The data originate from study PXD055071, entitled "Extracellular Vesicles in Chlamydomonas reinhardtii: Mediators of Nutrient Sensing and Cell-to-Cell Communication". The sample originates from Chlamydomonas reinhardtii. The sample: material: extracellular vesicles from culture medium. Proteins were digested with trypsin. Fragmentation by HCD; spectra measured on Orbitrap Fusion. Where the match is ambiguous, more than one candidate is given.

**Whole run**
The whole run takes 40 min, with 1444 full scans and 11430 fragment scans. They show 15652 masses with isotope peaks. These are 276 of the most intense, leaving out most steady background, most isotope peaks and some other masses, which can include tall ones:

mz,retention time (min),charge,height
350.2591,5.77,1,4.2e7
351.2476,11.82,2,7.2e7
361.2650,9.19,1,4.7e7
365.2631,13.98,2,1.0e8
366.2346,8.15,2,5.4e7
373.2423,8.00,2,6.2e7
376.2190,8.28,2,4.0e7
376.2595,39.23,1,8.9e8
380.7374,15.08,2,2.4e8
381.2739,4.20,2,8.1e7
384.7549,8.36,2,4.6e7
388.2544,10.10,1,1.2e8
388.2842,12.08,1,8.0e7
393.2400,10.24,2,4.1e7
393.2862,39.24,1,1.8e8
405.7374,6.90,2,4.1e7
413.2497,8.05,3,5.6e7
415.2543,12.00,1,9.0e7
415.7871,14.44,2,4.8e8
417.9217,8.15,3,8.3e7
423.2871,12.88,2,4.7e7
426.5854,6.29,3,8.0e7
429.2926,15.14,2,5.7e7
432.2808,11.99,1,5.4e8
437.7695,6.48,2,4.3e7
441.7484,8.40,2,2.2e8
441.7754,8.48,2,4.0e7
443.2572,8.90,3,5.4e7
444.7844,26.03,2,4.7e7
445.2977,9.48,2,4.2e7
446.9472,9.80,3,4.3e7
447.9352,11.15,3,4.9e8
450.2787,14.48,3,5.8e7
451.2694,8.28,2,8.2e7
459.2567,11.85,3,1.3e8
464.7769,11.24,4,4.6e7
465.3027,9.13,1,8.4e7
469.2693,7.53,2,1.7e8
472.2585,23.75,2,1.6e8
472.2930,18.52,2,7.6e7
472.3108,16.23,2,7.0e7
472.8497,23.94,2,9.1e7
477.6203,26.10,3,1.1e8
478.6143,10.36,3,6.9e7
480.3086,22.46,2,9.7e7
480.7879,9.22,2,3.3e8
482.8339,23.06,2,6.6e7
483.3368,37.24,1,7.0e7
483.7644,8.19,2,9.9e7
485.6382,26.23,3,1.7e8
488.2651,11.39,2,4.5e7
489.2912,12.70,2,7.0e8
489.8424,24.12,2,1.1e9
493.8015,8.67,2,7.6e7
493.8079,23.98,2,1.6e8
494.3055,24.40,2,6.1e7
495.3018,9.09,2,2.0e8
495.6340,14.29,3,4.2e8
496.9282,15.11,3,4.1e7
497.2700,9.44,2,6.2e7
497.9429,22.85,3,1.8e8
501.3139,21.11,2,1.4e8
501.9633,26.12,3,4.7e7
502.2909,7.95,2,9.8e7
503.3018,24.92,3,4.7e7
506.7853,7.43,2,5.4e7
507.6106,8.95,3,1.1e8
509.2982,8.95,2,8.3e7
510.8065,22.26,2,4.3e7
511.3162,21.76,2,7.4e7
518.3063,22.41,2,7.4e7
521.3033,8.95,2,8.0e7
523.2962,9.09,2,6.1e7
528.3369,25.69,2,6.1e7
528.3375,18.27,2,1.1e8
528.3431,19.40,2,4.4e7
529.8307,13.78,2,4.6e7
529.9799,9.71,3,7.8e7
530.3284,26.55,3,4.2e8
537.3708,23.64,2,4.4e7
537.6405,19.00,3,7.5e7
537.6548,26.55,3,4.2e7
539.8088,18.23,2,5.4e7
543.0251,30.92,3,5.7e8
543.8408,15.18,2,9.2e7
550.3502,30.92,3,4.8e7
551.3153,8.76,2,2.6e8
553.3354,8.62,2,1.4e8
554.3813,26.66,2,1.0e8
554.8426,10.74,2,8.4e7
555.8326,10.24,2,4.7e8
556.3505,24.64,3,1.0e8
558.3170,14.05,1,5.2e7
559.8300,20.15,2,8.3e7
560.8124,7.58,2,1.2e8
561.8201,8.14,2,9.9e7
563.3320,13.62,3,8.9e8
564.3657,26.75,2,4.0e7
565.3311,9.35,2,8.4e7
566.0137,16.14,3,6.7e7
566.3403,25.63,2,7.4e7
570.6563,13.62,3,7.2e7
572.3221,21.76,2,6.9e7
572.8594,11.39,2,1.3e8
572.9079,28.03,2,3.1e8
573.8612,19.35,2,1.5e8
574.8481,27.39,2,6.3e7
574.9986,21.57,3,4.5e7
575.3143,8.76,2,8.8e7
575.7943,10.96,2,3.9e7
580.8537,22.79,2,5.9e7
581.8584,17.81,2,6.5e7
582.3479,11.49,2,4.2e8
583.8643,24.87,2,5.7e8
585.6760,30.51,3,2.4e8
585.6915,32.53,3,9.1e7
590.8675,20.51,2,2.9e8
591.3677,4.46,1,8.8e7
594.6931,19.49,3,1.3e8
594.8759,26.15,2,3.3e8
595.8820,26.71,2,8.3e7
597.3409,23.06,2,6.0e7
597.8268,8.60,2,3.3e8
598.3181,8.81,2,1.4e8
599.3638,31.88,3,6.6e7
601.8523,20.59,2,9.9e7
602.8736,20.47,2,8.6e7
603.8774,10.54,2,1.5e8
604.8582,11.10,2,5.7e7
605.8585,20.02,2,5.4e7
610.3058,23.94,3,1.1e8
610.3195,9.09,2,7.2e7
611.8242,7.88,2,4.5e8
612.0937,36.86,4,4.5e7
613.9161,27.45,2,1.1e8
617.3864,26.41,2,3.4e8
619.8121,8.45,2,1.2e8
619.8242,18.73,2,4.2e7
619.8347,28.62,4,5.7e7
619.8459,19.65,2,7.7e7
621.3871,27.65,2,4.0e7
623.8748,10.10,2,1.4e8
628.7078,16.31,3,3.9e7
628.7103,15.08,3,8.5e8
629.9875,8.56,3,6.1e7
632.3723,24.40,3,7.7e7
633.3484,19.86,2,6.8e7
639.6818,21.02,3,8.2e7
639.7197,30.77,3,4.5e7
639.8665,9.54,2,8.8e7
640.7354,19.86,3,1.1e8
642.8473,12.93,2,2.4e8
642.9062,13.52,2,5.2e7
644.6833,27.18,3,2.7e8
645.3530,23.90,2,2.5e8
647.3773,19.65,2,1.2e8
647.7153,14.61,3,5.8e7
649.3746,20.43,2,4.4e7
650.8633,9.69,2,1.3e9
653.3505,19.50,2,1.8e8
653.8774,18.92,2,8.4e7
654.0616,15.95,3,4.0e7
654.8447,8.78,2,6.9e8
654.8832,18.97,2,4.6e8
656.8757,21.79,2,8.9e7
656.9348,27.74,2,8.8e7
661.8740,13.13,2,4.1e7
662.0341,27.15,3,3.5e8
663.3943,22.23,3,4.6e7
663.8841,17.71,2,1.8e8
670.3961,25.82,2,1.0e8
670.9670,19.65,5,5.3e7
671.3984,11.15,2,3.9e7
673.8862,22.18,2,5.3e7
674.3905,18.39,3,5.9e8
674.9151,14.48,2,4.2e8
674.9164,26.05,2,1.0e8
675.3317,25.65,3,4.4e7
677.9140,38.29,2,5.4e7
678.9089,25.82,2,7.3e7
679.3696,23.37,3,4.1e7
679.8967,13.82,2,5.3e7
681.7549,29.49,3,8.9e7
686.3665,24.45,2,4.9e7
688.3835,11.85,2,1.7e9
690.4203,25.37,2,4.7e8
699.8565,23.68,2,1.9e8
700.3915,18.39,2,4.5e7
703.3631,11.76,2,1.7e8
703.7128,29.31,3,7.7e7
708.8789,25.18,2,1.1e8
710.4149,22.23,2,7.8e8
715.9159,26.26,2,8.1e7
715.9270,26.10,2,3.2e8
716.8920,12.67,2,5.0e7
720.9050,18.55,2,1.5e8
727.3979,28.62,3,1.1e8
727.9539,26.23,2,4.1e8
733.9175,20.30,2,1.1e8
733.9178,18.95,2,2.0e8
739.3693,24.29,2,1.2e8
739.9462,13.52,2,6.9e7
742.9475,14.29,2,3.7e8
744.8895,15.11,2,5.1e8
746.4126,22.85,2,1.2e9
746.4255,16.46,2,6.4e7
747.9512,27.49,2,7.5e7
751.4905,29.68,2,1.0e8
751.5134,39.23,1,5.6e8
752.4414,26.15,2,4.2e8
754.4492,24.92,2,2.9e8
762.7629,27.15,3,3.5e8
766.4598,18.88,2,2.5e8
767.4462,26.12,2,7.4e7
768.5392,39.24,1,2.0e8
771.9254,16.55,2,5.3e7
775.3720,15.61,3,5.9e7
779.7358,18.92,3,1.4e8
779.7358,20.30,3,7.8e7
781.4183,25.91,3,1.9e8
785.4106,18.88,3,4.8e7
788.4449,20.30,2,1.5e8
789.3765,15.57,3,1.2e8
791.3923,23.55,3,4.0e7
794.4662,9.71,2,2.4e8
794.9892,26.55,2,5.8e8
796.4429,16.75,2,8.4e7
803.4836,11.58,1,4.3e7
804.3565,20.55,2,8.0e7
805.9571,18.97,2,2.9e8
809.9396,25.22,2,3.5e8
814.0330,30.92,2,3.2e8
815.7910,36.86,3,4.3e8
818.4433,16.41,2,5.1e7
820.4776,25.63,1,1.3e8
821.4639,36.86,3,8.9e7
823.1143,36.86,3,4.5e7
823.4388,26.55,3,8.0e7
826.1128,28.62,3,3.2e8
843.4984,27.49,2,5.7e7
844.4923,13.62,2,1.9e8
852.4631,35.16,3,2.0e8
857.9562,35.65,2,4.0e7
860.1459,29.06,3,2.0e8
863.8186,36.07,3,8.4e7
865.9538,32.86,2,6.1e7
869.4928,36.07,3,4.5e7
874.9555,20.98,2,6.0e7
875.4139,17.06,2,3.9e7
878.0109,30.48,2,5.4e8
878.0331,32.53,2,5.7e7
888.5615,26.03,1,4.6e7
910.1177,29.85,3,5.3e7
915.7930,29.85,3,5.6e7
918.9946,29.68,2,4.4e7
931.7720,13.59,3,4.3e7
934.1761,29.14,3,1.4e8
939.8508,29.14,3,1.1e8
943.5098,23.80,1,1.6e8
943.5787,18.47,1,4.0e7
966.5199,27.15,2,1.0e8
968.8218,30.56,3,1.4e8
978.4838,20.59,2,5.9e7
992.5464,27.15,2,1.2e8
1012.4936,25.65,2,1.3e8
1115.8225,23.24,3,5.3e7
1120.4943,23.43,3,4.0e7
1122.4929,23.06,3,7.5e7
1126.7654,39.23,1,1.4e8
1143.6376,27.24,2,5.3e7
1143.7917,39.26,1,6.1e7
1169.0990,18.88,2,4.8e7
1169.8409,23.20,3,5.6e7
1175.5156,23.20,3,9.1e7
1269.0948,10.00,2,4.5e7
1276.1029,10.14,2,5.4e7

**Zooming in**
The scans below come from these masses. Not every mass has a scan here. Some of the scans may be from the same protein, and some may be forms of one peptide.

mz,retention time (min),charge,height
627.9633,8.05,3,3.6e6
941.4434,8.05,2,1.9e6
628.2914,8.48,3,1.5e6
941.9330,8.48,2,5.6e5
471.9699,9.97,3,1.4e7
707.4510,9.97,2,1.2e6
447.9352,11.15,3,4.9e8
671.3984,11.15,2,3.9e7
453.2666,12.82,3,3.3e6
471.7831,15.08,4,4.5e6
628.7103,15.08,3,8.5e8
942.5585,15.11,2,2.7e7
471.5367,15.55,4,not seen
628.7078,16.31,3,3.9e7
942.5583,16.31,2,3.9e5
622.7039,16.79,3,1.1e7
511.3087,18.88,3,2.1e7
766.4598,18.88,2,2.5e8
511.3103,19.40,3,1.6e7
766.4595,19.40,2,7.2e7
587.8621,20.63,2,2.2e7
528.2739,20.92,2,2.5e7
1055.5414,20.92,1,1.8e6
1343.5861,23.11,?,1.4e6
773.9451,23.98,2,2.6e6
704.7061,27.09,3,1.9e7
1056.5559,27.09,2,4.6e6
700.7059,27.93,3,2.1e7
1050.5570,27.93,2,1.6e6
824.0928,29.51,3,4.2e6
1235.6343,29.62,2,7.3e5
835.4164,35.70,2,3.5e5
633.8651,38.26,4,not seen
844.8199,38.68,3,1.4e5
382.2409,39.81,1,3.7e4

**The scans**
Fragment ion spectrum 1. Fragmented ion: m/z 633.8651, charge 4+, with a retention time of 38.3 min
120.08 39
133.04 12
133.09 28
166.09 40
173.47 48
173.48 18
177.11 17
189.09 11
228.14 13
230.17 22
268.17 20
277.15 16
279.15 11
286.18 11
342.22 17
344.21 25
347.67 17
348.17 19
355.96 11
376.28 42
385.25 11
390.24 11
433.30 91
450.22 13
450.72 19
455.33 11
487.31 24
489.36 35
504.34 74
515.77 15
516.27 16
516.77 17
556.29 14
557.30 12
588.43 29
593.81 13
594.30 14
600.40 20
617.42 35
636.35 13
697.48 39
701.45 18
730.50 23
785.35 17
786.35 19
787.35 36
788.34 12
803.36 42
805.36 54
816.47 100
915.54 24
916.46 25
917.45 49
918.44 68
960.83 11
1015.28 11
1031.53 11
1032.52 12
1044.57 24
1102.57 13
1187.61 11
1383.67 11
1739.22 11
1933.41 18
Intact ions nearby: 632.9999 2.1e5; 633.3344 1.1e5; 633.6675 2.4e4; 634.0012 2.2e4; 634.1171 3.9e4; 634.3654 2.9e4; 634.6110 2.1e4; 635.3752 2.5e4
Annotation:
mz,ion
376.28,y1
433.30,y2
504.34,y3
617.42,y4
730.50,y5
487.31,b3
600.40,b4
701.45,b5
816.47,b6
915.54,b7
1044.57,b8
133.04,imm. C(cam)
230.17,tag ion
Interpretation: [+229.1629]-VASLTDVEC[+57.0215]ADVLTVLLAGK[+229.1629]
Probability: 99%
Close rivals: none close

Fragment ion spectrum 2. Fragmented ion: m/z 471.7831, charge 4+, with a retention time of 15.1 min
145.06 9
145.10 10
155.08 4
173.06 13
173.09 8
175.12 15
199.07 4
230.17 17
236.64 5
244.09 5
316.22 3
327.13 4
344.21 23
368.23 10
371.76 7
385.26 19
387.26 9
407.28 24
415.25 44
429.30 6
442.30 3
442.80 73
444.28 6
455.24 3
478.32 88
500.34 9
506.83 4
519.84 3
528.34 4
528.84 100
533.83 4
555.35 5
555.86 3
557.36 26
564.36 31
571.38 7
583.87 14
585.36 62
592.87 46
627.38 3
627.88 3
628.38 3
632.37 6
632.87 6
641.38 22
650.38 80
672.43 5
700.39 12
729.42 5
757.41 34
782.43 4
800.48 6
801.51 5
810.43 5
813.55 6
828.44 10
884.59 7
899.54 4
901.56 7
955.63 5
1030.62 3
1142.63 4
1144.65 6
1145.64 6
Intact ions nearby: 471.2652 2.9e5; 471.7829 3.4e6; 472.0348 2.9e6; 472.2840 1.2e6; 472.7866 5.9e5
Annotation:
mz,ion
175.12,y1
385.26,y3
371.76,y4^2
813.55,y5
407.28,y5^2
884.59,y6
442.80,y6^2
955.63,y7
478.32,y7^2
528.84,y8^2
564.36,y9^2
592.87,y10^2
650.38,y11^2
344.21,b1
415.25,b2
585.36,b4
700.39,b5
757.41,b6
828.44,b7
368.23,y3-NH3
519.84,y8-H2O^2
555.35,y9-H2O^2
583.87,y10-H2O^2
641.38,y11-H2O^2
455.24,b3-NH3
810.43,b7-H2O
316.22,a1
387.26,a2
444.28,a3
557.36,a4
145.06,internal N[+0.9840]G-CO
145.10,internal AT-CO
155.08,internal AT-H2O
173.06,internal N[+0.9840]G
173.09,internal AT
244.09,internal N[+0.9840]GA
429.30,internal AK[+229.1629]
500.34,internal AAK[+229.1629]
571.38,internal AAAK[+229.1629]
230.17,tag ion
Interpretation: [+229.1629]-NAGLN[+0.9840]GATAAAK[+229.1629]PLR
Probability: 99%
Close rivals: none close

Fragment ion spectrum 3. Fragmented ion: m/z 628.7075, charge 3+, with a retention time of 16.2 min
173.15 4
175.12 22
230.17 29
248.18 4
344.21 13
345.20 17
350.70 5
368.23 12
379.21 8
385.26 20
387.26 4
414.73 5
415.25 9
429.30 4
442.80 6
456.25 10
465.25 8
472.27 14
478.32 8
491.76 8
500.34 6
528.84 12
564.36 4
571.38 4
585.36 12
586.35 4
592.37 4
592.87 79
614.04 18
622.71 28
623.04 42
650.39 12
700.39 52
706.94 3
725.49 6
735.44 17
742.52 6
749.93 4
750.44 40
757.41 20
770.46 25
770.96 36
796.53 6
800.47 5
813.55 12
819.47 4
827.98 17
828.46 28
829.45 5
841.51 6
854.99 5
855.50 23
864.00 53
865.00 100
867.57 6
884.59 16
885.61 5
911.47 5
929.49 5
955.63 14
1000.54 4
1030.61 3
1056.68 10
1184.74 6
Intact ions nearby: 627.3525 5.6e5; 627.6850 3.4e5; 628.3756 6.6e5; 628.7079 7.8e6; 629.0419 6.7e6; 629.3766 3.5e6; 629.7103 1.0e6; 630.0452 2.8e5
The same neutral mass as scan 2, in a different charge state. Recurring here: that scan's y6, y6^2, y7, y7^2, y8^2, y9^2, y10^2 and y11^2.
Annotation:
mz,ion
175.12,y1
385.26,y3
742.52,y4
813.55,y5
884.59,y6
442.80,y6^2
955.63,y7
478.32,y7^2
1056.68,y8
528.84,y8^2
564.36,y9^2
1184.74,y10
592.87,y10^2
650.39,y11^2
735.44,y13^2
770.96,y14^2
344.21,b1
415.25,b2
472.27,b3
585.36,b4
700.39,b5
757.41,b6
929.49,b8
1000.54,b9
750.44,b12^2
855.50,b14^2
368.23,y3-NH3
725.49,y4-NH3
796.53,y5-NH3
867.57,y6-NH3
911.47,b8-H2O
387.26,a2
622.71,precursor-H2O^3
623.04,precursor-NH3^3
429.30,internal AK[+229.1629]
500.34,internal AAK[+229.1629]
571.38,internal AAAK[+229.1629]
230.17,tag ion
Interpretation: [+229.1629]-NAGLN[+0.9840]GATAAAK[+229.1629]PLR
Probability: 99%
Close rivals: none close

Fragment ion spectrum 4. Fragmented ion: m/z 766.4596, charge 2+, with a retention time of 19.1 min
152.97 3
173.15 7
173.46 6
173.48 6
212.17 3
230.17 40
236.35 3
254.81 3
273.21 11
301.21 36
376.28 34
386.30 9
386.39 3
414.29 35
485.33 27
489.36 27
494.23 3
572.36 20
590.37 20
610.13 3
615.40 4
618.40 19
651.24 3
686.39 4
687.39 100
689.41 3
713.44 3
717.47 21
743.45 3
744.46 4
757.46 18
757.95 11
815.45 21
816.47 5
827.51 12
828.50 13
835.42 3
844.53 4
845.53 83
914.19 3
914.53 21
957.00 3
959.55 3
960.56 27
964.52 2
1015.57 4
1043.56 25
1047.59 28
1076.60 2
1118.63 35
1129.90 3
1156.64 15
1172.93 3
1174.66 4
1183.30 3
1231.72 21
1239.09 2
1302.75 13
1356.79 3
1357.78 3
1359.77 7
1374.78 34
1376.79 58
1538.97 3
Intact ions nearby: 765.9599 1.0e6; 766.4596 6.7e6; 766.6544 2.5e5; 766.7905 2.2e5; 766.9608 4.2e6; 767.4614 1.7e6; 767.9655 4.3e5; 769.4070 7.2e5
Annotation:
mz,ion
376.28,y1
489.36,y2
618.40,y3
717.47,y4
845.53,y5
960.56,y6
1047.59,y7
1118.63,y8
1231.72,y9
301.21,b1
414.29,b2
485.33,b3
572.36,b4
687.39,b5
815.45,b6
1043.56,b8
1156.64,b9
827.51,y5-H2O
828.50,y5-NH3
273.21,a1
386.30,a2
1015.57,a8
757.46,precursor-H2O^2
757.95,precursor-NH3^2
230.17,tag ion
Interpretation: [+229.1629]-AIASN[+0.9840]QVEIK[+229.1629]
Probability: 99%
Close rivals: none close

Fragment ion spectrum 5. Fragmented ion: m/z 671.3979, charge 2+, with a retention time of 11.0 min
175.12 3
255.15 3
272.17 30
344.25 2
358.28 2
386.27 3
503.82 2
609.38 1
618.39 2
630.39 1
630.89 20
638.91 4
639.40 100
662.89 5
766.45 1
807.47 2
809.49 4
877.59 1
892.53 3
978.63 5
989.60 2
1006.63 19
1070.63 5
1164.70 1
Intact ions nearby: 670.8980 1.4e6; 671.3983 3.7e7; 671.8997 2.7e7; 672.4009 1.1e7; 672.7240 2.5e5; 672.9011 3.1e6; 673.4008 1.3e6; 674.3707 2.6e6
Annotation:
mz,ion
175.12,y1
272.17,y2
809.49,y7
386.27,b1
1070.63,b7
255.15,y2-NH3
892.53,y8-CH4SO
877.59,b6-CH4SO
1006.63,b7-CH4SO
358.28,a1
639.40,precursor-CH4SO^2
662.89,precursor-NH3^2
Interpretation: [+229.1629]-RM[+15.9949]PVVIEPR
Probability: 99%
Close rivals: none close

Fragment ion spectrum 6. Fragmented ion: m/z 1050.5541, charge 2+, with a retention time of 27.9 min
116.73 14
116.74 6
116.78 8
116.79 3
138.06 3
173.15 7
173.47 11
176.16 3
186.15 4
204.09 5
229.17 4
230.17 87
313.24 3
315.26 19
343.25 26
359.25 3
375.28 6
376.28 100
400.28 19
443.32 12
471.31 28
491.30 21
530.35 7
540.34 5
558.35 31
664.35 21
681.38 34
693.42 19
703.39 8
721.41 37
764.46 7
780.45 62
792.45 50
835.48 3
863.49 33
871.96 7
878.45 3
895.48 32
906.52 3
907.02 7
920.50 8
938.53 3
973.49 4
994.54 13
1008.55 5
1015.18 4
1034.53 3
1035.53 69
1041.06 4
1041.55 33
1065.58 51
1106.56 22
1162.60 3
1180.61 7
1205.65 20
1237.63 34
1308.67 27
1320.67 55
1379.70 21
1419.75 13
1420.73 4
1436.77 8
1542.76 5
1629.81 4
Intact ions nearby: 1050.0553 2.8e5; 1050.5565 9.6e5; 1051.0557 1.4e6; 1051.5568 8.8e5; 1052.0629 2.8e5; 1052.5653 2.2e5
Annotation:
mz,ion
376.28,y1
491.30,y2
681.38,y3
780.45,y4
895.48,y5
994.54,y6
1065.58,y7
1180.61,y8
1237.63,y9
1308.67,y10
1379.70,y11
1542.76,y12
1629.81,y13
343.25,b1
400.28,b2
471.31,b3
558.35,b4
721.41,b5
792.45,b6
863.49,b7
920.50,b8
1035.53,b9
1106.56,b10
1205.65,b11
1320.67,b12
1419.75,b13
359.25,y1-NH3
664.35,y3-NH3
878.45,y5-NH3
1162.60,y8-H2O
540.34,b4-H2O
703.39,b5-H2O
315.26,a1
443.32,a3
530.35,a4
693.42,a5
764.46,a6
835.48,a7
1041.55,precursor-H2O^2
230.17,tag ion
Interpretation: [+229.1629]-LGASYAAGDAVDVW[+3.9949]DK[+229.1629]
Probability: 90%
Close rivals: none close

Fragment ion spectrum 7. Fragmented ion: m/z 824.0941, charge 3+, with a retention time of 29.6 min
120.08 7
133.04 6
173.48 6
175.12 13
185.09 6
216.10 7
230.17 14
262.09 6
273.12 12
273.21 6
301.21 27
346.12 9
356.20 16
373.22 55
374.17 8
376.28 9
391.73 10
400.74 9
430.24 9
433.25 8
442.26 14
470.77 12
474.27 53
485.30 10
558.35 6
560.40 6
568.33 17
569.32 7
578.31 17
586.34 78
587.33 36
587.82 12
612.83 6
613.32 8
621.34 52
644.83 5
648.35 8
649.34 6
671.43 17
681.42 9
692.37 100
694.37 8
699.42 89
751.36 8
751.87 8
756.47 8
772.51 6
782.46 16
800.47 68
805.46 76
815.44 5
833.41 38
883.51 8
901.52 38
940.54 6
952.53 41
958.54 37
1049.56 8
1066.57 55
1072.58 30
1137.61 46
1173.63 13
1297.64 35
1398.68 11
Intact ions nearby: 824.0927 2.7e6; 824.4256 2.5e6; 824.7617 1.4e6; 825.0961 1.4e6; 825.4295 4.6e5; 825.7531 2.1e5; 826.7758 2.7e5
Annotation:
mz,ion
175.12,y1
373.22,y3
474.27,y4
621.34,y5
692.37,y6
805.46,y7
952.53,y8
1066.57,y9
1137.61,y10
1297.64,y11
1398.68,y12
301.21,b1
485.30,b3
586.34,b4
699.42,b5
800.47,b6
901.52,b7
958.54,b8
1072.58,b9
1173.63,b10
356.20,y3-NH3
568.33,b4-H2O
681.42,b5-H2O
782.46,b6-H2O
883.51,b7-H2O
940.54,b8-H2O
273.21,a1
558.35,a4
671.43,a5
185.09,internal PS
216.10,internal NT
262.09,internal TC[+57.0215]
273.12,internal TGN
346.12,internal C[+57.0215]AN
374.17,internal TTGN
120.08,imm. F
133.04,imm. C(cam)
230.17,tag ion
Interpretation: [+229.1629]-APSTITTGNTC[+57.0215]ANFLAFTPTR
Probability: 99%
Close rivals: none close

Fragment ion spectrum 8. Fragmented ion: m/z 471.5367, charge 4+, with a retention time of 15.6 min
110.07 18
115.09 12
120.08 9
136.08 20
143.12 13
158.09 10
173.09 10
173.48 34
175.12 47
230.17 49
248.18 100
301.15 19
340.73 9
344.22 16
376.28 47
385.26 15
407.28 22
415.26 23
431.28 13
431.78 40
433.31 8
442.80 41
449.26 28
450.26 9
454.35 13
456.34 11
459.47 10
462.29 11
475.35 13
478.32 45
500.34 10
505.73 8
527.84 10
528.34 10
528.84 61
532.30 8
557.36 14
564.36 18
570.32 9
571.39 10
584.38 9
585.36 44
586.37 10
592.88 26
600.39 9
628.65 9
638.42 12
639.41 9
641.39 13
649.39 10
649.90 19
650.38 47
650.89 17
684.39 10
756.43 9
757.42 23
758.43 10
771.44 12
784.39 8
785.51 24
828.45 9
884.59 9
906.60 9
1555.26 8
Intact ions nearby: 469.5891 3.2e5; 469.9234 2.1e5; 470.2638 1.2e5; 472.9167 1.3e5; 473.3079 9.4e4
Compared with scan 3, the neutral mass is about 0.98 Da lighter. Shared peaks include scan 3's y1, y3, y6, y6^2, y7^2, y8^2, y9^2 and y10^2. Moved by the same mass, divided by the ion's charge: scan 3's b6 to 756.43, y11^2 to 649.90.
Annotation:
mz,ion
175.12,y1
385.26,y3
248.18,y4^3
407.28,y5^2
884.59,y6
442.80,y6^2
478.32,y7^2
528.84,y8^2
564.36,y9^2
592.88,y10^2
649.90,y11^2
344.22,b1
415.26,b2
585.36,b4
756.43,b6
158.09,y1-NH3
641.39,y11-NH3^2
557.36,a4
500.34,internal AAK[+229.1629]
230.17,tag ion
Interpretation: [+229.1629]-NAGLNGATAAAK[+229.1629]PLR
Probability: 99%
Close rivals: none close

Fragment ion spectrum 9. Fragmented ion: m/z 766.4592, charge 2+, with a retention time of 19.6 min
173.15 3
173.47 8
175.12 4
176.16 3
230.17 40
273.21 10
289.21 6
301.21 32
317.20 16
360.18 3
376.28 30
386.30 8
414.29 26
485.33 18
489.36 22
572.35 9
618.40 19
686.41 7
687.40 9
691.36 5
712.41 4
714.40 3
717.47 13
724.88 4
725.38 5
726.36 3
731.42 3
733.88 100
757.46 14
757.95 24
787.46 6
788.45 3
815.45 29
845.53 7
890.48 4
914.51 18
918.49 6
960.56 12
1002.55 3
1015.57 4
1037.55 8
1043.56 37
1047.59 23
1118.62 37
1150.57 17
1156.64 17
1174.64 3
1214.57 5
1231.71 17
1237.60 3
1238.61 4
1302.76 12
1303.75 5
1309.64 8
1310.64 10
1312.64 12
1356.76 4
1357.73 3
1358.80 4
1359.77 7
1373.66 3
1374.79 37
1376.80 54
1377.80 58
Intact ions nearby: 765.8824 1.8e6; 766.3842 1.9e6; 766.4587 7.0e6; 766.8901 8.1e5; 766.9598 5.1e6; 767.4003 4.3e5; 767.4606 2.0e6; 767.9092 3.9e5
The same precursor as scan 4. Recurring here: scan 4's y2, y3, y4, y5, y6, y7, y8 and y9.
Annotation:
mz,ion
376.28,y1
489.36,y2
618.40,y3
717.47,y4
845.53,y5
960.56,y6
1047.59,y7
1118.62,y8
1231.71,y9
301.21,b1
414.29,b2
485.33,b3
815.45,b6
914.51,b7
1043.56,b8
1156.64,b9
273.21,a1
386.30,a2
1015.57,a8
757.95,precursor-NH3^2
230.17,tag ion
Interpretation: [+229.1629]-AIASN[+0.9840]QVEIK[+229.1629]
Probability: 95%
Close rivals: none close

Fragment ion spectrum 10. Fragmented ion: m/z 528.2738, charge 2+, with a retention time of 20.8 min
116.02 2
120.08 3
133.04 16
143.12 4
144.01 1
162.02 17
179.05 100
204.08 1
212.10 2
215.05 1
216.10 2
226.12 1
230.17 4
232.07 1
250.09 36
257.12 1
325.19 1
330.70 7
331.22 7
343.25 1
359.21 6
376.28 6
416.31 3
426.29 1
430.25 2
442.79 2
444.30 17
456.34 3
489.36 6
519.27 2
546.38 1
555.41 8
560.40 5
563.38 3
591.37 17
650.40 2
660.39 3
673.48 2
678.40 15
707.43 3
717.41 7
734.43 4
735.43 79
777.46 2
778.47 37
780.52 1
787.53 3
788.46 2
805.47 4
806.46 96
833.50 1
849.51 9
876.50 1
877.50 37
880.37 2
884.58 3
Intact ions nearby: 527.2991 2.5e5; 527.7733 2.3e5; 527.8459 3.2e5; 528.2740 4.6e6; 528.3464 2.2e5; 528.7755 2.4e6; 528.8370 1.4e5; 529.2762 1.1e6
Annotation:
mz,ion
179.05,y1
250.09,y2
331.22,b1
444.30,b2
591.37,b3
678.40,b4
735.43,b5
806.46,b6
877.50,b7
232.07,y2-H2O
426.29,b2-H2O
660.39,b4-H2O
717.41,b5-H2O
416.31,a2
563.38,a3
650.40,a4
707.43,a5
778.47,a6
849.51,a7
519.27,precursor-H2O^2
216.10,internal SGA
120.08,imm. F
133.04,imm. C(cam)
230.17,tag ion
Interpretation: [+229.1629]-TLFSGAAC[+57.0215]
Probability: 99%
Close rivals: none close

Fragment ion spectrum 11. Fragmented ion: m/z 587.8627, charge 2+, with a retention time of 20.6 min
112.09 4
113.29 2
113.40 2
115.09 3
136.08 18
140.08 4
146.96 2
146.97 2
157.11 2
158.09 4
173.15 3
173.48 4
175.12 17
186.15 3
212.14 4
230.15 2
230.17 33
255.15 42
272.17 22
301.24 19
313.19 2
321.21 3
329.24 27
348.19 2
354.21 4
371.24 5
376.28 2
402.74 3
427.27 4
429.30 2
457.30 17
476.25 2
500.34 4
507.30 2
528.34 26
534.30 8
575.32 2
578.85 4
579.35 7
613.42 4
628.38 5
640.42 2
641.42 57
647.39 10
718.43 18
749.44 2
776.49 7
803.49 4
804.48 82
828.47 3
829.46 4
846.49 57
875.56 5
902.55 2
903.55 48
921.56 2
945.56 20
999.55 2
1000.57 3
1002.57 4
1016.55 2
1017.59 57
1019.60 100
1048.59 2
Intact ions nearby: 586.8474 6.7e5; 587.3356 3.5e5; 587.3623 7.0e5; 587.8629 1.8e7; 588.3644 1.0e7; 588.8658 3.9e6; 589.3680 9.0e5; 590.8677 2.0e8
Annotation:
mz,ion
175.12,y1
272.17,y2
371.24,y3
534.30,y4
647.39,y5
718.43,y6
846.49,y7
329.24,b1
457.30,b2
528.34,b3
641.42,b4
804.48,b5
903.55,b6
157.11,y1-H2O
158.09,y1-NH3
255.15,y2-NH3
354.21,y3-NH3
829.46,y7-NH3
301.24,a1
429.30,a2
500.34,a3
613.42,a4
776.49,a5
875.56,a6
578.85,precursor-H2O^2
579.35,precursor-NH3^2
313.19,internal QAL
348.19,internal ALY
476.25,internal QALY
112.09,imm. R-NH3
136.08,imm. Y
230.17,tag ion
Interpretation: [+229.1629]-VQALYVPR
Probability: 99%
Close rivals: none close

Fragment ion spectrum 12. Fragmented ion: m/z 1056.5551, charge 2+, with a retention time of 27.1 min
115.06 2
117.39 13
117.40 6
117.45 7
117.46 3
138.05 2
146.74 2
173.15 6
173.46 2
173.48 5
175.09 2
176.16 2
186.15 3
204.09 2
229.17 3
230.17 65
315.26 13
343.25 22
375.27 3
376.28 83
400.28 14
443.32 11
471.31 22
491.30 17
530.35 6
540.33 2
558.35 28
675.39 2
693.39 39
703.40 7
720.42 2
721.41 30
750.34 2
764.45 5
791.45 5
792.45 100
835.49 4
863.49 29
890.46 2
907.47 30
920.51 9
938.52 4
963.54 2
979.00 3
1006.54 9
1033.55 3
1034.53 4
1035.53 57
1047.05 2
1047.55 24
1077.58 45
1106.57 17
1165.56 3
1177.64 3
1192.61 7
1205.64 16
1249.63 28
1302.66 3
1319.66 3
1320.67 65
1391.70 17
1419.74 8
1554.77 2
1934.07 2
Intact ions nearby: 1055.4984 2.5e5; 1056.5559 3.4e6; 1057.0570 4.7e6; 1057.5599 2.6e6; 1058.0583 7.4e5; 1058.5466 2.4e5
Relative to scan 6, this peptide measures about 12.00 Da heavier. The peaks in common include that scan's b8, b9, b10, b11, b12, b13, y1 and y2. Moved by the same mass: that scan's y3 to 693.39, y5 to 907.47, y6 to 1006.54, y7 to 1077.58, y8 to 1192.61.
Annotation:
mz,ion
376.28,y1
491.30,y2
693.39,y3
907.47,y5
1006.54,y6
1077.58,y7
1192.61,y8
1249.63,y9
1391.70,y11
1554.77,y12
343.25,b1
400.28,b2
471.31,b3
558.35,b4
721.41,b5
792.45,b6
863.49,b7
920.51,b8
1035.53,b9
1106.57,b10
1205.64,b11
1320.67,b12
1419.74,b13
540.33,b4-H2O
703.40,b5-H2O
1302.66,b12-H2O
315.26,a1
443.32,a3
530.35,a4
764.45,a6
835.49,a7
1177.64,a11
1047.55,precursor-H2O^2
230.17,tag ion
Interpretation: [+229.1629]-LGASYAAGDAVDVW[+15.9949]DK[+229.1629]
Probability: 90%
Close rivals: none close

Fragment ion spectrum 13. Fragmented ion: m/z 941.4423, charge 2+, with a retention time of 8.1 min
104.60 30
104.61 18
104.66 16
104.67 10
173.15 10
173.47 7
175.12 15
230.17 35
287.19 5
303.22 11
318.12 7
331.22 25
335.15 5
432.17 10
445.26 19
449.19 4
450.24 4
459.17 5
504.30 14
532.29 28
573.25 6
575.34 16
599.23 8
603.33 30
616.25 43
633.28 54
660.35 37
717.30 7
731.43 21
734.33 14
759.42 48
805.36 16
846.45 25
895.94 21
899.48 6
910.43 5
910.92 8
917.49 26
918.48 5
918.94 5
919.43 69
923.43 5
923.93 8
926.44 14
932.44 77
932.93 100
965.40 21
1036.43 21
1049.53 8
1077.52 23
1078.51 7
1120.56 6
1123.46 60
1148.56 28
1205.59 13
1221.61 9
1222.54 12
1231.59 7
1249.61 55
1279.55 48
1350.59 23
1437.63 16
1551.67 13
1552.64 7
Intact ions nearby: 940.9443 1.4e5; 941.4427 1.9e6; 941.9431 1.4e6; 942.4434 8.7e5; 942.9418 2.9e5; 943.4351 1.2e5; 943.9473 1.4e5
Annotation:
mz,ion
175.12,y1
335.15,y2
449.19,y3
633.28,y5
734.33,y6
805.36,y7
965.40,y8
1036.43,y9
1123.46,y10
1222.54,y11
1279.55,y12
1350.59,y13
1437.63,y14
1551.67,y15
331.22,b1
445.26,b2
532.29,b3
603.33,b4
660.35,b5
759.42,b6
846.45,b7
917.49,b8
1077.52,b9
1148.56,b10
1249.61,b11
318.12,y2-NH3
432.17,y3-NH3
616.25,y5-NH3
717.30,y6-NH3
899.48,b8-H2O
1231.59,b11-H2O
303.22,a1
504.30,a3
575.34,a4
731.43,a6
1049.53,a9
1120.56,a10
1221.61,a11
932.44,precursor-H2O^2
932.93,precursor-NH3^2
459.17,internal PSNC[+57.0215]
230.17,tag ion
Interpretation: [+229.1629]-TNSAGVSAC[+57.0215]ATPSNC[+57.0215]R
Probability: 99%
Close rivals: none close

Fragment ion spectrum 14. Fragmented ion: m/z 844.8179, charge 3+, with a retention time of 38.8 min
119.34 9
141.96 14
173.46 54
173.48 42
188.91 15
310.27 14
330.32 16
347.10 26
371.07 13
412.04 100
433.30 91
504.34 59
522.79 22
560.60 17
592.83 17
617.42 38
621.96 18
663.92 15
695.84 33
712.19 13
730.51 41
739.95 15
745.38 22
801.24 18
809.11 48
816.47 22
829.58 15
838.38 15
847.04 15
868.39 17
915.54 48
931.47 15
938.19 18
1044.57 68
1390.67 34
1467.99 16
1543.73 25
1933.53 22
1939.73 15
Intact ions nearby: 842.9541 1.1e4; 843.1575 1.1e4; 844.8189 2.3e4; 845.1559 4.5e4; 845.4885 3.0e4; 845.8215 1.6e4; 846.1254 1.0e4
Same neutral mass as scan 1, at another charge. Recurring here: scan 1's b6, b7, b8, y2, y3, y4 and y5.
Annotation:
mz,ion
433.30,y2
504.34,y3
617.42,y4
730.51,y5
829.58,y6
816.47,b6
915.54,b7
1044.57,b8
1390.67,b11
347.10,internal C[+57.0215]AD
Interpretation: [+229.1629]-VASLTDVEC[+57.0215]ADVLTVLLAGK[+229.1629]
Probability: 90%
Close rivals: none close

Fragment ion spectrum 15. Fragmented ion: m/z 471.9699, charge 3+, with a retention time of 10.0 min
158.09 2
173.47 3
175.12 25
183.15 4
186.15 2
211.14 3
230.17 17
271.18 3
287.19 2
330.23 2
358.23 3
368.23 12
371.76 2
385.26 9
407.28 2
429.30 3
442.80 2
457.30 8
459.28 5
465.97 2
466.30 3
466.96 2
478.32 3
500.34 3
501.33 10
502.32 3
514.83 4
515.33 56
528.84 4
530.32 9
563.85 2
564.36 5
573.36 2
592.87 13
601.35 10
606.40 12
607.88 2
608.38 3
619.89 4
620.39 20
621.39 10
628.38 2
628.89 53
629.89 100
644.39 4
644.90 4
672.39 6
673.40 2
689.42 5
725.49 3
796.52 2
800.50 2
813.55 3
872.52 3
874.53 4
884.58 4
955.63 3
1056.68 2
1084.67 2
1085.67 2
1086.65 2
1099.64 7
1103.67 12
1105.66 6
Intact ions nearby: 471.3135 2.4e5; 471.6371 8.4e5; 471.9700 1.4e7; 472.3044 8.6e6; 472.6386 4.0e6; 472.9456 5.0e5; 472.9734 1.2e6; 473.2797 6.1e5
Relative to scan 8, this peptide measures about 469.23 Da lighter. The peaks in common include that scan's y1, y3, y5^2, y6, y6^2, y7^2, y8^2 and y9^2. Shifted by that mass: that scan's b6 to 287.19 (b1 here).
Annotation:
mz,ion
175.12,y1
385.26,y3
371.76,y4^2
813.55,y5
407.28,y5^2
884.58,y6
442.80,y6^2
955.63,y7
478.32,y7^2
1056.68,y8
528.84,y8^2
564.36,y9^2
287.19,b1
358.23,b2
459.28,b3
530.32,b4
601.35,b5
672.39,b6
515.33,b7^2
563.85,b8^2
620.39,b9^2
158.09,y1-NH3
271.18,y2-NH3
368.23,y3-NH3
725.49,y4-NH3
796.52,y5-NH3
330.23,a2
573.36,a5
644.39,a6
465.97,precursor-H2O^3
466.30,precursor-NH3^3
500.34,internal AAK[+229.1629]
230.17,tag ion
Interpretation: [+229.1629]-GATAAAK[+229.1629]PLR
Probability: 99%
Close rivals: none close

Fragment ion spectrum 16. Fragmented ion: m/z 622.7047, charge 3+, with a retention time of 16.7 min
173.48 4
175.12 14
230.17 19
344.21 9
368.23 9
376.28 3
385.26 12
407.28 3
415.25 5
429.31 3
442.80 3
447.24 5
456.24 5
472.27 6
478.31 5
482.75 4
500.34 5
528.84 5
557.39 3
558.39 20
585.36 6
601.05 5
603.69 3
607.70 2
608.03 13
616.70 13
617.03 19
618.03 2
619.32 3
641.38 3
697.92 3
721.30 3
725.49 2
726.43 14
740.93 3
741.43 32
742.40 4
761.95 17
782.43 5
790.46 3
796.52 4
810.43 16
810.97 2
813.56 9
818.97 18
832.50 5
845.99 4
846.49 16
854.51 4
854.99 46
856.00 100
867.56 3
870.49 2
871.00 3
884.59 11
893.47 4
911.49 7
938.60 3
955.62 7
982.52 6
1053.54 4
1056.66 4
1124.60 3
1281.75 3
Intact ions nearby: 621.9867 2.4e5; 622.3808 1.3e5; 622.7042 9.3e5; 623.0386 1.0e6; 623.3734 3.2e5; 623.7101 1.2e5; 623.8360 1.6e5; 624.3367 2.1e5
Compared with scan 8, the neutral mass is about 17.03 Da lighter. Shared peaks include that scan's b4, y1, y3, y5^2, y6, y6^2, y7^2 and y8^2. Moved by the same mass, divided by the ion's charge: scan 8's y11^2 to 641.38.
Annotation:
mz,ion
175.12,y1
385.26,y3
813.56,y5
407.28,y5^2
884.59,y6
442.80,y6^2
955.62,y7
478.31,y7^2
1056.66,y8
528.84,y8^2
1281.75,y11
641.38,y11^2
697.92,y12^2
726.43,y13^2
761.95,y14^2
344.21,b1
415.25,b2
472.27,b3
585.36,b4
810.43,b7
911.49,b8
982.52,b9
1053.54,b10
1124.60,b11
741.43,b12^2
846.49,b14^2
368.23,y3-NH3
725.49,y4-NH3
796.52,y5-NH3
867.56,y6-NH3
938.60,y7-NH3
893.47,b8-H2O
616.70,precursor-H2O^3
617.03,precursor-NH3^3
429.31,internal AK[+229.1629]
500.34,internal AAK[+229.1629]
230.17,tag ion
Interpretation: [+229.1629]-NAGLN[-17.0265]GATAAAK[+229.1629]PLR
Probability: 70%
Close rivals: none close

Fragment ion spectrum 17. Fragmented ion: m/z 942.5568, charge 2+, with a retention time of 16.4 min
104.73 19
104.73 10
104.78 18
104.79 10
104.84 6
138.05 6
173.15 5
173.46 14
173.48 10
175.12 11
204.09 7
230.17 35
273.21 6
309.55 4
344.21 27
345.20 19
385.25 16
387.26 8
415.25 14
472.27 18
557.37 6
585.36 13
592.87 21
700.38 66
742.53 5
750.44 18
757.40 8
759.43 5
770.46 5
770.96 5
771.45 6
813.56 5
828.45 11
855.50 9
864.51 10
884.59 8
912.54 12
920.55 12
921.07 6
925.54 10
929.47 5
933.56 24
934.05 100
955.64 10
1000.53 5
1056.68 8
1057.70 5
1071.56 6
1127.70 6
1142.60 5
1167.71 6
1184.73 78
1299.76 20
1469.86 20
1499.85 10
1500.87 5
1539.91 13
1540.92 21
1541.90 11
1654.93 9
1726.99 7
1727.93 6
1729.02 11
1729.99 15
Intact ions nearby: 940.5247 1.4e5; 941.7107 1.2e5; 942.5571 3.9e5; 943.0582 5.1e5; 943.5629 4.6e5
Same neutral mass as scan 3, in a different charge state and at about the same time. The peaks in common include scan 3's y4, y5, y6, y7, y8, y10, y10^2 and y14^2.
Annotation:
mz,ion
175.12,y1
385.25,y3
742.53,y4
813.56,y5
884.59,y6
955.64,y7
1056.68,y8
1127.70,y9
1184.73,y10
592.87,y10^2
1299.76,y11
1469.86,y13
1540.92,y14
770.96,y14^2
344.21,b1
415.25,b2
472.27,b3
585.36,b4
700.38,b5
757.40,b6
828.45,b7
1000.53,b9
1071.56,b10
1142.60,b11
1499.85,b12
750.44,b12^2
855.50,b14^2
1167.71,y10-NH3
387.26,a2
557.37,a4
933.56,precursor-H2O^2
934.05,precursor-NH3^2
230.17,tag ion
Interpretation: [+229.1629]-NAGLN[+0.9840]GATAAAK[+229.1629]PLR
Probability: 99%
Close rivals: none close

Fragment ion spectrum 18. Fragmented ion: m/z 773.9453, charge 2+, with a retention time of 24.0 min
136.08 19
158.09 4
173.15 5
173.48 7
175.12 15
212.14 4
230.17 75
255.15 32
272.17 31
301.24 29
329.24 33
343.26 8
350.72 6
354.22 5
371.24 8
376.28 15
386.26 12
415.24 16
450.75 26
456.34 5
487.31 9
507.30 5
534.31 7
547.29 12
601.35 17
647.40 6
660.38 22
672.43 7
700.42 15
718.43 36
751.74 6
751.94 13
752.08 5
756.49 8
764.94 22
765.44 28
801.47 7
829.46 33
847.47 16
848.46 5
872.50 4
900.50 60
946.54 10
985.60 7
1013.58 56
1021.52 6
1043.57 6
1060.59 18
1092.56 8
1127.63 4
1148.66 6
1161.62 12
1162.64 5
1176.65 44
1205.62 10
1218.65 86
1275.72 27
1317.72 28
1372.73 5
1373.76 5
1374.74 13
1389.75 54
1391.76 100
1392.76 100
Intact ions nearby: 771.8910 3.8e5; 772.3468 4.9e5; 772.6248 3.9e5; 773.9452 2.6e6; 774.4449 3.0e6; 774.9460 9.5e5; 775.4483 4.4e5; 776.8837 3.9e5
Compared with scan 11, this peptide measures about 372.17 Da heavier. The peaks in common include scan 11's b1, y1, y2, y3, y4, y5 and y6. Shifted by that mass: that scan's b2 to 829.46 (b6 here), b3 to 900.50 (b7 here), b4 to 1013.58 (b8 here), b5 to 1176.65 (b9 here), b6 to 1275.72 (b10 here).
Annotation:
mz,ion
175.12,y1
272.17,y2
371.24,y3
534.31,y4
647.40,y5
718.43,y6
847.47,y7
946.54,y8
1060.59,y9
1161.62,y10
1218.65,y11
329.24,b1
386.26,b2
487.31,b3
601.35,b4
700.42,b5
829.46,b6
900.50,b7
1013.58,b8
1176.65,b9
1275.72,b10
158.09,y1-NH3
255.15,y2-NH3
354.22,y3-NH3
1043.57,y9-NH3
301.24,a1
672.43,a5
801.47,a6
872.50,a7
985.60,a8
1148.66,a9
764.94,precursor-H2O^2
765.44,precursor-NH3^2
136.08,imm. Y
230.17,tag ion
Interpretation: [+229.1629]-VGTNVQ[+0.9840]ALYVPR
Probability: 99%
Close rivals: none close

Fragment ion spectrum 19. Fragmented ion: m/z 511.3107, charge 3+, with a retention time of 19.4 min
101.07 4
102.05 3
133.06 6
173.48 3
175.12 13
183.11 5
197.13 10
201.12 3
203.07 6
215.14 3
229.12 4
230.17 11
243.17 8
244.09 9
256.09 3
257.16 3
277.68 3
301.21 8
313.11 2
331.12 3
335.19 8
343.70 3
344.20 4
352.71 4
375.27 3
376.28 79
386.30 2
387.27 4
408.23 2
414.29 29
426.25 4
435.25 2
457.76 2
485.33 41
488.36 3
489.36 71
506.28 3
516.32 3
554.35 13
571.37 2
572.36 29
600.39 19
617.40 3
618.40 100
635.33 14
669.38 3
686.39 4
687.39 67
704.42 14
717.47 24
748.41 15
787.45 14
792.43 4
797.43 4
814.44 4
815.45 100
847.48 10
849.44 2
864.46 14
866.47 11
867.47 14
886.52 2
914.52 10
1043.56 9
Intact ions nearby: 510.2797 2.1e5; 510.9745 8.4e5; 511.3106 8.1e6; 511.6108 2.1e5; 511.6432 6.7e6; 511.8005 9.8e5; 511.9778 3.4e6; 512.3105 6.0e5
The same neutral mass as scan 4, at another charge and at about the same time. Shared peaks include scan 4's b4, b5, b6, b8, y1, y2, y3 and y4.
Annotation:
mz,ion
376.28,y1
489.36,y2
618.40,y3
717.47,y4
301.21,b1
414.29,b2
485.33,b3
572.36,b4
687.39,b5
815.45,b6
914.52,b7
1043.56,b8
600.39,y3-H2O
554.35,b4-H2O
669.38,b5-H2O
797.43,b6-H2O
386.30,a2
787.45,a6
886.52,a7
201.12,internal VE-CO
203.07,internal SN[+0.9840]
229.12,internal VE
244.09,internal N[+0.9840]Q
313.11,internal SN[+0.9840]Q-H2O
331.12,internal SN[+0.9840]Q
101.07,imm. Q
102.05,imm. E
230.17,tag ion
Interpretation: [+229.1629]-AIASN[+0.9840]QVEIK[+229.1629]
Probability: 99%
Close rivals: none close

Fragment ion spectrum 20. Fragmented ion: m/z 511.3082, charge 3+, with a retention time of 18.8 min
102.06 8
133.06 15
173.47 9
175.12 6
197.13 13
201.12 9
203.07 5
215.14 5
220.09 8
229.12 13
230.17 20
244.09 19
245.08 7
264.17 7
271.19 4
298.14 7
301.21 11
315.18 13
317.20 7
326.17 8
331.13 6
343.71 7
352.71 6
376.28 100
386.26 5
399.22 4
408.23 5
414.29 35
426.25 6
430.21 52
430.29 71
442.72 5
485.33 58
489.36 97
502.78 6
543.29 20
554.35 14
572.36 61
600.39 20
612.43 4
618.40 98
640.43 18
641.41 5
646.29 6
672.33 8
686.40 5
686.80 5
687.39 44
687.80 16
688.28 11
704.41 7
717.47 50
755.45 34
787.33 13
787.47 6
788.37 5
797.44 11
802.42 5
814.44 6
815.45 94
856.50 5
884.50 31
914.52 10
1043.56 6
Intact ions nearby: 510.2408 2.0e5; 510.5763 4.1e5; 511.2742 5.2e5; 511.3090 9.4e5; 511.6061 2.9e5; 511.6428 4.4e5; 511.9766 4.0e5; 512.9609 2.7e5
The same neutral mass as scan 9, in a different charge state. The peaks in common include scan 9's b3, b6, b7, b8, y1, y2, y3 and y4.
Annotation:
mz,ion
376.28,y1
489.36,y2
618.40,y3
717.47,y4
301.21,b1
414.29,b2
485.33,b3
572.36,b4
687.39,b5
815.45,b6
914.52,b7
1043.56,b8
600.39,y3-H2O
554.35,b4-H2O
797.44,b6-H2O
201.12,internal VE-CO
203.07,internal SN[+0.9840]
229.12,internal VE
244.09,internal N[+0.9840]Q
331.13,internal SN[+0.9840]Q
102.06,imm. E
230.17,tag ion
Interpretation: [+229.1629]-AIASN[+0.9840]QVEIK[+229.1629]
Probability: 80%
Close rivals: [+229.1629]-AIASNQ[+0.9840]VEIK[+229.1629], probability 20%

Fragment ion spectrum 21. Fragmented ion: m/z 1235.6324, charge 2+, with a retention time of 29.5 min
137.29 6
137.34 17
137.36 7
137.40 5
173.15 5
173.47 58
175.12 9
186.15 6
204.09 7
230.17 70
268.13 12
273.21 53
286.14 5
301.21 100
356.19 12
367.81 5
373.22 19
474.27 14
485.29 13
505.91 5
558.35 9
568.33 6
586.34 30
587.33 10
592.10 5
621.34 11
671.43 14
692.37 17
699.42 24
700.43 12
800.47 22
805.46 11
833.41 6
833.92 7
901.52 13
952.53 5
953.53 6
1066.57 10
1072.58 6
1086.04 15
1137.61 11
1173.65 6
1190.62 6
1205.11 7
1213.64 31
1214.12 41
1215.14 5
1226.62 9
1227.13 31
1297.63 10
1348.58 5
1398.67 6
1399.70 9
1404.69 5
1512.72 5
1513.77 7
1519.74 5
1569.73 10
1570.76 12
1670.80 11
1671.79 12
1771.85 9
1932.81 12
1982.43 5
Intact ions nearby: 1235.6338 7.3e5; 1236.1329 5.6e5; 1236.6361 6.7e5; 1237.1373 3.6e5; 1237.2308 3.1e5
Same neutral mass as scan 7, at another charge and at about the same time. Shared peaks include that scan's y5, y6, y7, y8, y9, y10, y11 and y12.
Annotation:
mz,ion
175.12,y1
373.22,y3
474.27,y4
621.34,y5
692.37,y6
805.46,y7
952.53,y8
1066.57,y9
1137.61,y10
1297.63,y11
1398.67,y12
1512.72,y13
1569.73,y14
1670.80,y15
1771.85,y16
301.21,b1
485.29,b3
586.34,b4
699.42,b5
800.47,b6
901.52,b7
1072.58,b9
1173.65,b10
1404.69,b12
356.19,y3-NH3
568.33,b4-H2O
273.21,a1
558.35,a4
671.43,a5
1226.62,precursor-H2O^2
1227.13,precursor-NH3^2
268.13,internal PST-H2O
286.14,internal PST
230.17,tag ion
1671.79,y15 iso1
Interpretation: [+229.1629]-APSTITTGNTC[+57.0215]ANFLAFTPTR
Probability: 99%
Close rivals: none close

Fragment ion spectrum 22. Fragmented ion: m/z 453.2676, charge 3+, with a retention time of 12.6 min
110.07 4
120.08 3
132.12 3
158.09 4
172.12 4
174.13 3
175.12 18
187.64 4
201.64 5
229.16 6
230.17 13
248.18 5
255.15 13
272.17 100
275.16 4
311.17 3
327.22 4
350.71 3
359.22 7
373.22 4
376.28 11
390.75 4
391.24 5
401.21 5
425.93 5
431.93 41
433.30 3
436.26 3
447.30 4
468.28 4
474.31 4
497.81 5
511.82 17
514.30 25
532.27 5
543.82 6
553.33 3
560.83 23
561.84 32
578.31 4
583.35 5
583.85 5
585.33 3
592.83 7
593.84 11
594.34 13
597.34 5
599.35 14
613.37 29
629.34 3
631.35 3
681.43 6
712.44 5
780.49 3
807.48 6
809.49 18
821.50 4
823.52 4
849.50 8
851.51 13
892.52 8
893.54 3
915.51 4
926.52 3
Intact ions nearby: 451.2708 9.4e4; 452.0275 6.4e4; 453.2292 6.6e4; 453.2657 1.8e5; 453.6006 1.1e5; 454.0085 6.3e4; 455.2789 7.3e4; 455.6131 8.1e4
Relative to scan 5, this peptide measures about 16.00 Da heavier. Shared peaks include scan 5's y1, y2 and y7.
Annotation:
mz,ion
175.12,y1
272.17,y2
401.21,y3
514.30,y4
613.37,y5
712.44,y6
809.49,y7
275.16,b2^2
373.22,b4^2
543.82,b7^2
158.09,y1-NH3
255.15,y2-NH3
532.27,b2-NH3
230.17,tag ion
Interpretation: [+229.1629]-RM[+31.9898]PVVIEPR
Probability: 90%
Close rivals: none close

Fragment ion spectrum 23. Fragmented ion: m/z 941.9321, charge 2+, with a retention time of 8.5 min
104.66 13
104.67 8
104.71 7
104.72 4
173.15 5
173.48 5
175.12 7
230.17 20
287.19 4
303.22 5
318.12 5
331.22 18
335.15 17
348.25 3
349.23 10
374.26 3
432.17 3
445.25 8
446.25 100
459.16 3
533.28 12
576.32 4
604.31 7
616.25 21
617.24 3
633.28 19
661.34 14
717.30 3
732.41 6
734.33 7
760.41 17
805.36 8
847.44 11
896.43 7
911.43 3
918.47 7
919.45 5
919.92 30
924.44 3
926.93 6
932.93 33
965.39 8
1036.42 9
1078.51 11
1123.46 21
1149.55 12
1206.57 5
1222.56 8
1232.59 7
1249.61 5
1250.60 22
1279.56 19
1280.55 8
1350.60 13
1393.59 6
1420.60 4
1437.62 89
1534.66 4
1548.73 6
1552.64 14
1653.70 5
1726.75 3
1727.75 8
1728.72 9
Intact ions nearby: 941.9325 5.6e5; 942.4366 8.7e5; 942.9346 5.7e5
Relative to scan 13, the neutral mass is about 0.98 Da heavier. Recurring here: scan 13's y6, y7, y8, y9, y10, y12, y13 and y14. Moved by the same mass: that scan's b2 to 446.25, b3 to 533.28, b4 to 604.31, b5 to 661.34, b6 to 760.41.
Annotation:
mz,ion
175.12,y1
335.15,y2
633.28,y5
734.33,y6
805.36,y7
965.39,y8
1036.42,y9
1123.46,y10
1279.56,y12
1350.60,y13
1437.62,y14
1552.64,y15
331.22,b1
446.25,b2
533.28,b3
604.31,b4
661.34,b5
760.41,b6
847.44,b7
918.47,b8
1078.51,b9
1149.55,b10
1250.60,b11
1548.73,b14
318.12,y2-NH3
432.17,y3-NH3
616.25,y5-NH3
717.30,y6-NH3
1420.60,y14-NH3
1534.66,y15-H2O
1232.59,b11-H2O
303.22,a1
576.32,a4
732.41,a6
932.93,precursor-H2O^2
230.17,tag ion
Interpretation: [+229.1629]-TN[+0.9840]SAGVSAC[+57.0215]ATPSNC[+57.0215]R
Probability: 99%
Close rivals: none close

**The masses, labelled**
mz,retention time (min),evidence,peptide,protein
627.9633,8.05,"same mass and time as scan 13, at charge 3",[+229.1629]-TNSAGVSAC[+57.0215]ATPSNC[+57.0215]R,Uncharacterized protein (A0A2K3DCH9)
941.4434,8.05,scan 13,[+229.1629]-TNSAGVSAC[+57.0215]ATPSNC[+57.0215]R,Uncharacterized protein (A0A2K3DCH9)
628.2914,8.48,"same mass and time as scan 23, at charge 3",[+229.1629]-TN[+0.9840]SAGVSAC[+57.0215]ATPSNC[+57.0215]R,Uncharacterized protein (A0A2K3DCH9)
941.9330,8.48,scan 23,[+229.1629]-TN[+0.9840]SAGVSAC[+57.0215]ATPSNC[+57.0215]R,Uncharacterized protein (A0A2K3DCH9)
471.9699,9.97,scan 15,[+229.1629]-GATAAAK[+229.1629]PLR,Uncharacterized protein (A0A2K3DCH9)
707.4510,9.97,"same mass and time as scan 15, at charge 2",[+229.1629]-GATAAAK[+229.1629]PLR,Uncharacterized protein (A0A2K3DCH9)
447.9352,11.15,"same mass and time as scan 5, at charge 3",[+229.1629]-RM[+15.9949]PVVIEPR,Uncharacterized protein (A0A2K3DCH9)
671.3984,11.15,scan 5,[+229.1629]-RM[+15.9949]PVVIEPR,Uncharacterized protein (A0A2K3DCH9)
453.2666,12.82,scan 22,[+229.1629]-RM[+31.9898]PVVIEPR,Uncharacterized protein (A0A2K3DCH9)
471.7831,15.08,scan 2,[+229.1629]-NAGLN[+0.9840]GATAAAK[+229.1629]PLR,Uncharacterized protein (A0A2K3DCH9)
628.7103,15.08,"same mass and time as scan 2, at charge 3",[+229.1629]-NAGLN[+0.9840]GATAAAK[+229.1629]PLR,Uncharacterized protein (A0A2K3DCH9)
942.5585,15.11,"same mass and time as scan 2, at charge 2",[+229.1629]-NAGLN[+0.9840]GATAAAK[+229.1629]PLR,Uncharacterized protein (A0A2K3DCH9)
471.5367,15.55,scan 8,[+229.1629]-NAGLNGATAAAK[+229.1629]PLR,Uncharacterized protein (A0A2K3DCH9)
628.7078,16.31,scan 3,[+229.1629]-NAGLN[+0.9840]GATAAAK[+229.1629]PLR,Uncharacterized protein (A0A2K3DCH9)
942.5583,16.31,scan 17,[+229.1629]-NAGLN[+0.9840]GATAAAK[+229.1629]PLR,Uncharacterized protein (A0A2K3DCH9)
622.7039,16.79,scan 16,[+229.1629]-NAGLN[-17.0265]GATAAAK[+229.1629]PLR (uncertain),"Uncharacterized protein (A0A2K3DCH9), if the peptide is right"
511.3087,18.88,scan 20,[+229.1629]-AIASN[+0.9840]QVEIK[+229.1629] (site uncertain),Uncharacterized protein (A0A2K3DCH9)
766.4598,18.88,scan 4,[+229.1629]-AIASN[+0.9840]QVEIK[+229.1629],Uncharacterized protein (A0A2K3DCH9)
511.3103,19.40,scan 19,[+229.1629]-AIASN[+0.9840]QVEIK[+229.1629],Uncharacterized protein (A0A2K3DCH9)
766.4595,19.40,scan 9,[+229.1629]-AIASN[+0.9840]QVEIK[+229.1629],Uncharacterized protein (A0A2K3DCH9)
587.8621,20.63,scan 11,[+229.1629]-VQALYVPR,Uncharacterized protein (A0A2K3DCH9)
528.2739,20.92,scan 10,[+229.1629]-TLFSGAAC[+57.0215],Uncharacterized protein (A0A2K3DCH9)
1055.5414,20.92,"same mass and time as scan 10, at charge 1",[+229.1629]-TLFSGAAC[+57.0215],Uncharacterized protein (A0A2K3DCH9)
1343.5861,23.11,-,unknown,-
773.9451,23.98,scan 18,[+229.1629]-VGTNVQ[+0.9840]ALYVPR,Uncharacterized protein (A0A2K3DCH9)
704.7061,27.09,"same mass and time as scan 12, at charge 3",[+229.1629]-LGASYAAGDAVDVW[+15.9949]DK[+229.1629],Uncharacterized protein (A0A2K3DCH9)
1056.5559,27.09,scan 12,[+229.1629]-LGASYAAGDAVDVW[+15.9949]DK[+229.1629],Uncharacterized protein (A0A2K3DCH9)
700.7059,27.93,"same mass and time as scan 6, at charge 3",[+229.1629]-LGASYAAGDAVDVW[+3.9949]DK[+229.1629],Uncharacterized protein (A0A2K3DCH9)
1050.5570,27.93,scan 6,[+229.1629]-LGASYAAGDAVDVW[+3.9949]DK[+229.1629],Uncharacterized protein (A0A2K3DCH9)
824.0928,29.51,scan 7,[+229.1629]-APSTITTGNTC[+57.0215]ANFLAFTPTR,Uncharacterized protein (A0A2K3DCH9)
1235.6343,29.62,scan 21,[+229.1629]-APSTITTGNTC[+57.0215]ANFLAFTPTR,Uncharacterized protein (A0A2K3DCH9)
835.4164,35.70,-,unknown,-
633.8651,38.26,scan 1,[+229.1629]-VASLTDVEC[+57.0215]ADVLTVLLAGK[+229.1629],Uncharacterized protein (A0A2K3DCH9)
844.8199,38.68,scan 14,[+229.1629]-VASLTDVEC[+57.0215]ADVLTVLLAGK[+229.1629],Uncharacterized protein (A0A2K3DCH9)
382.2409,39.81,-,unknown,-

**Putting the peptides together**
- Scans 1, 2, 3, 4, 5, 6, 7, 8, 9, 10, 11, 12, 13, 14, 15, 17, 18, 19, 20, 21, 22 and 23: 11 peptides of Uncharacterized protein (CHLRE_09g392867v5, A0A2K3DCH9). These scans cover residues 2496-2505, 2508-2528, 2621-2664 and 2680-2731 of its 4389 residues. Scan 16 may belong here too.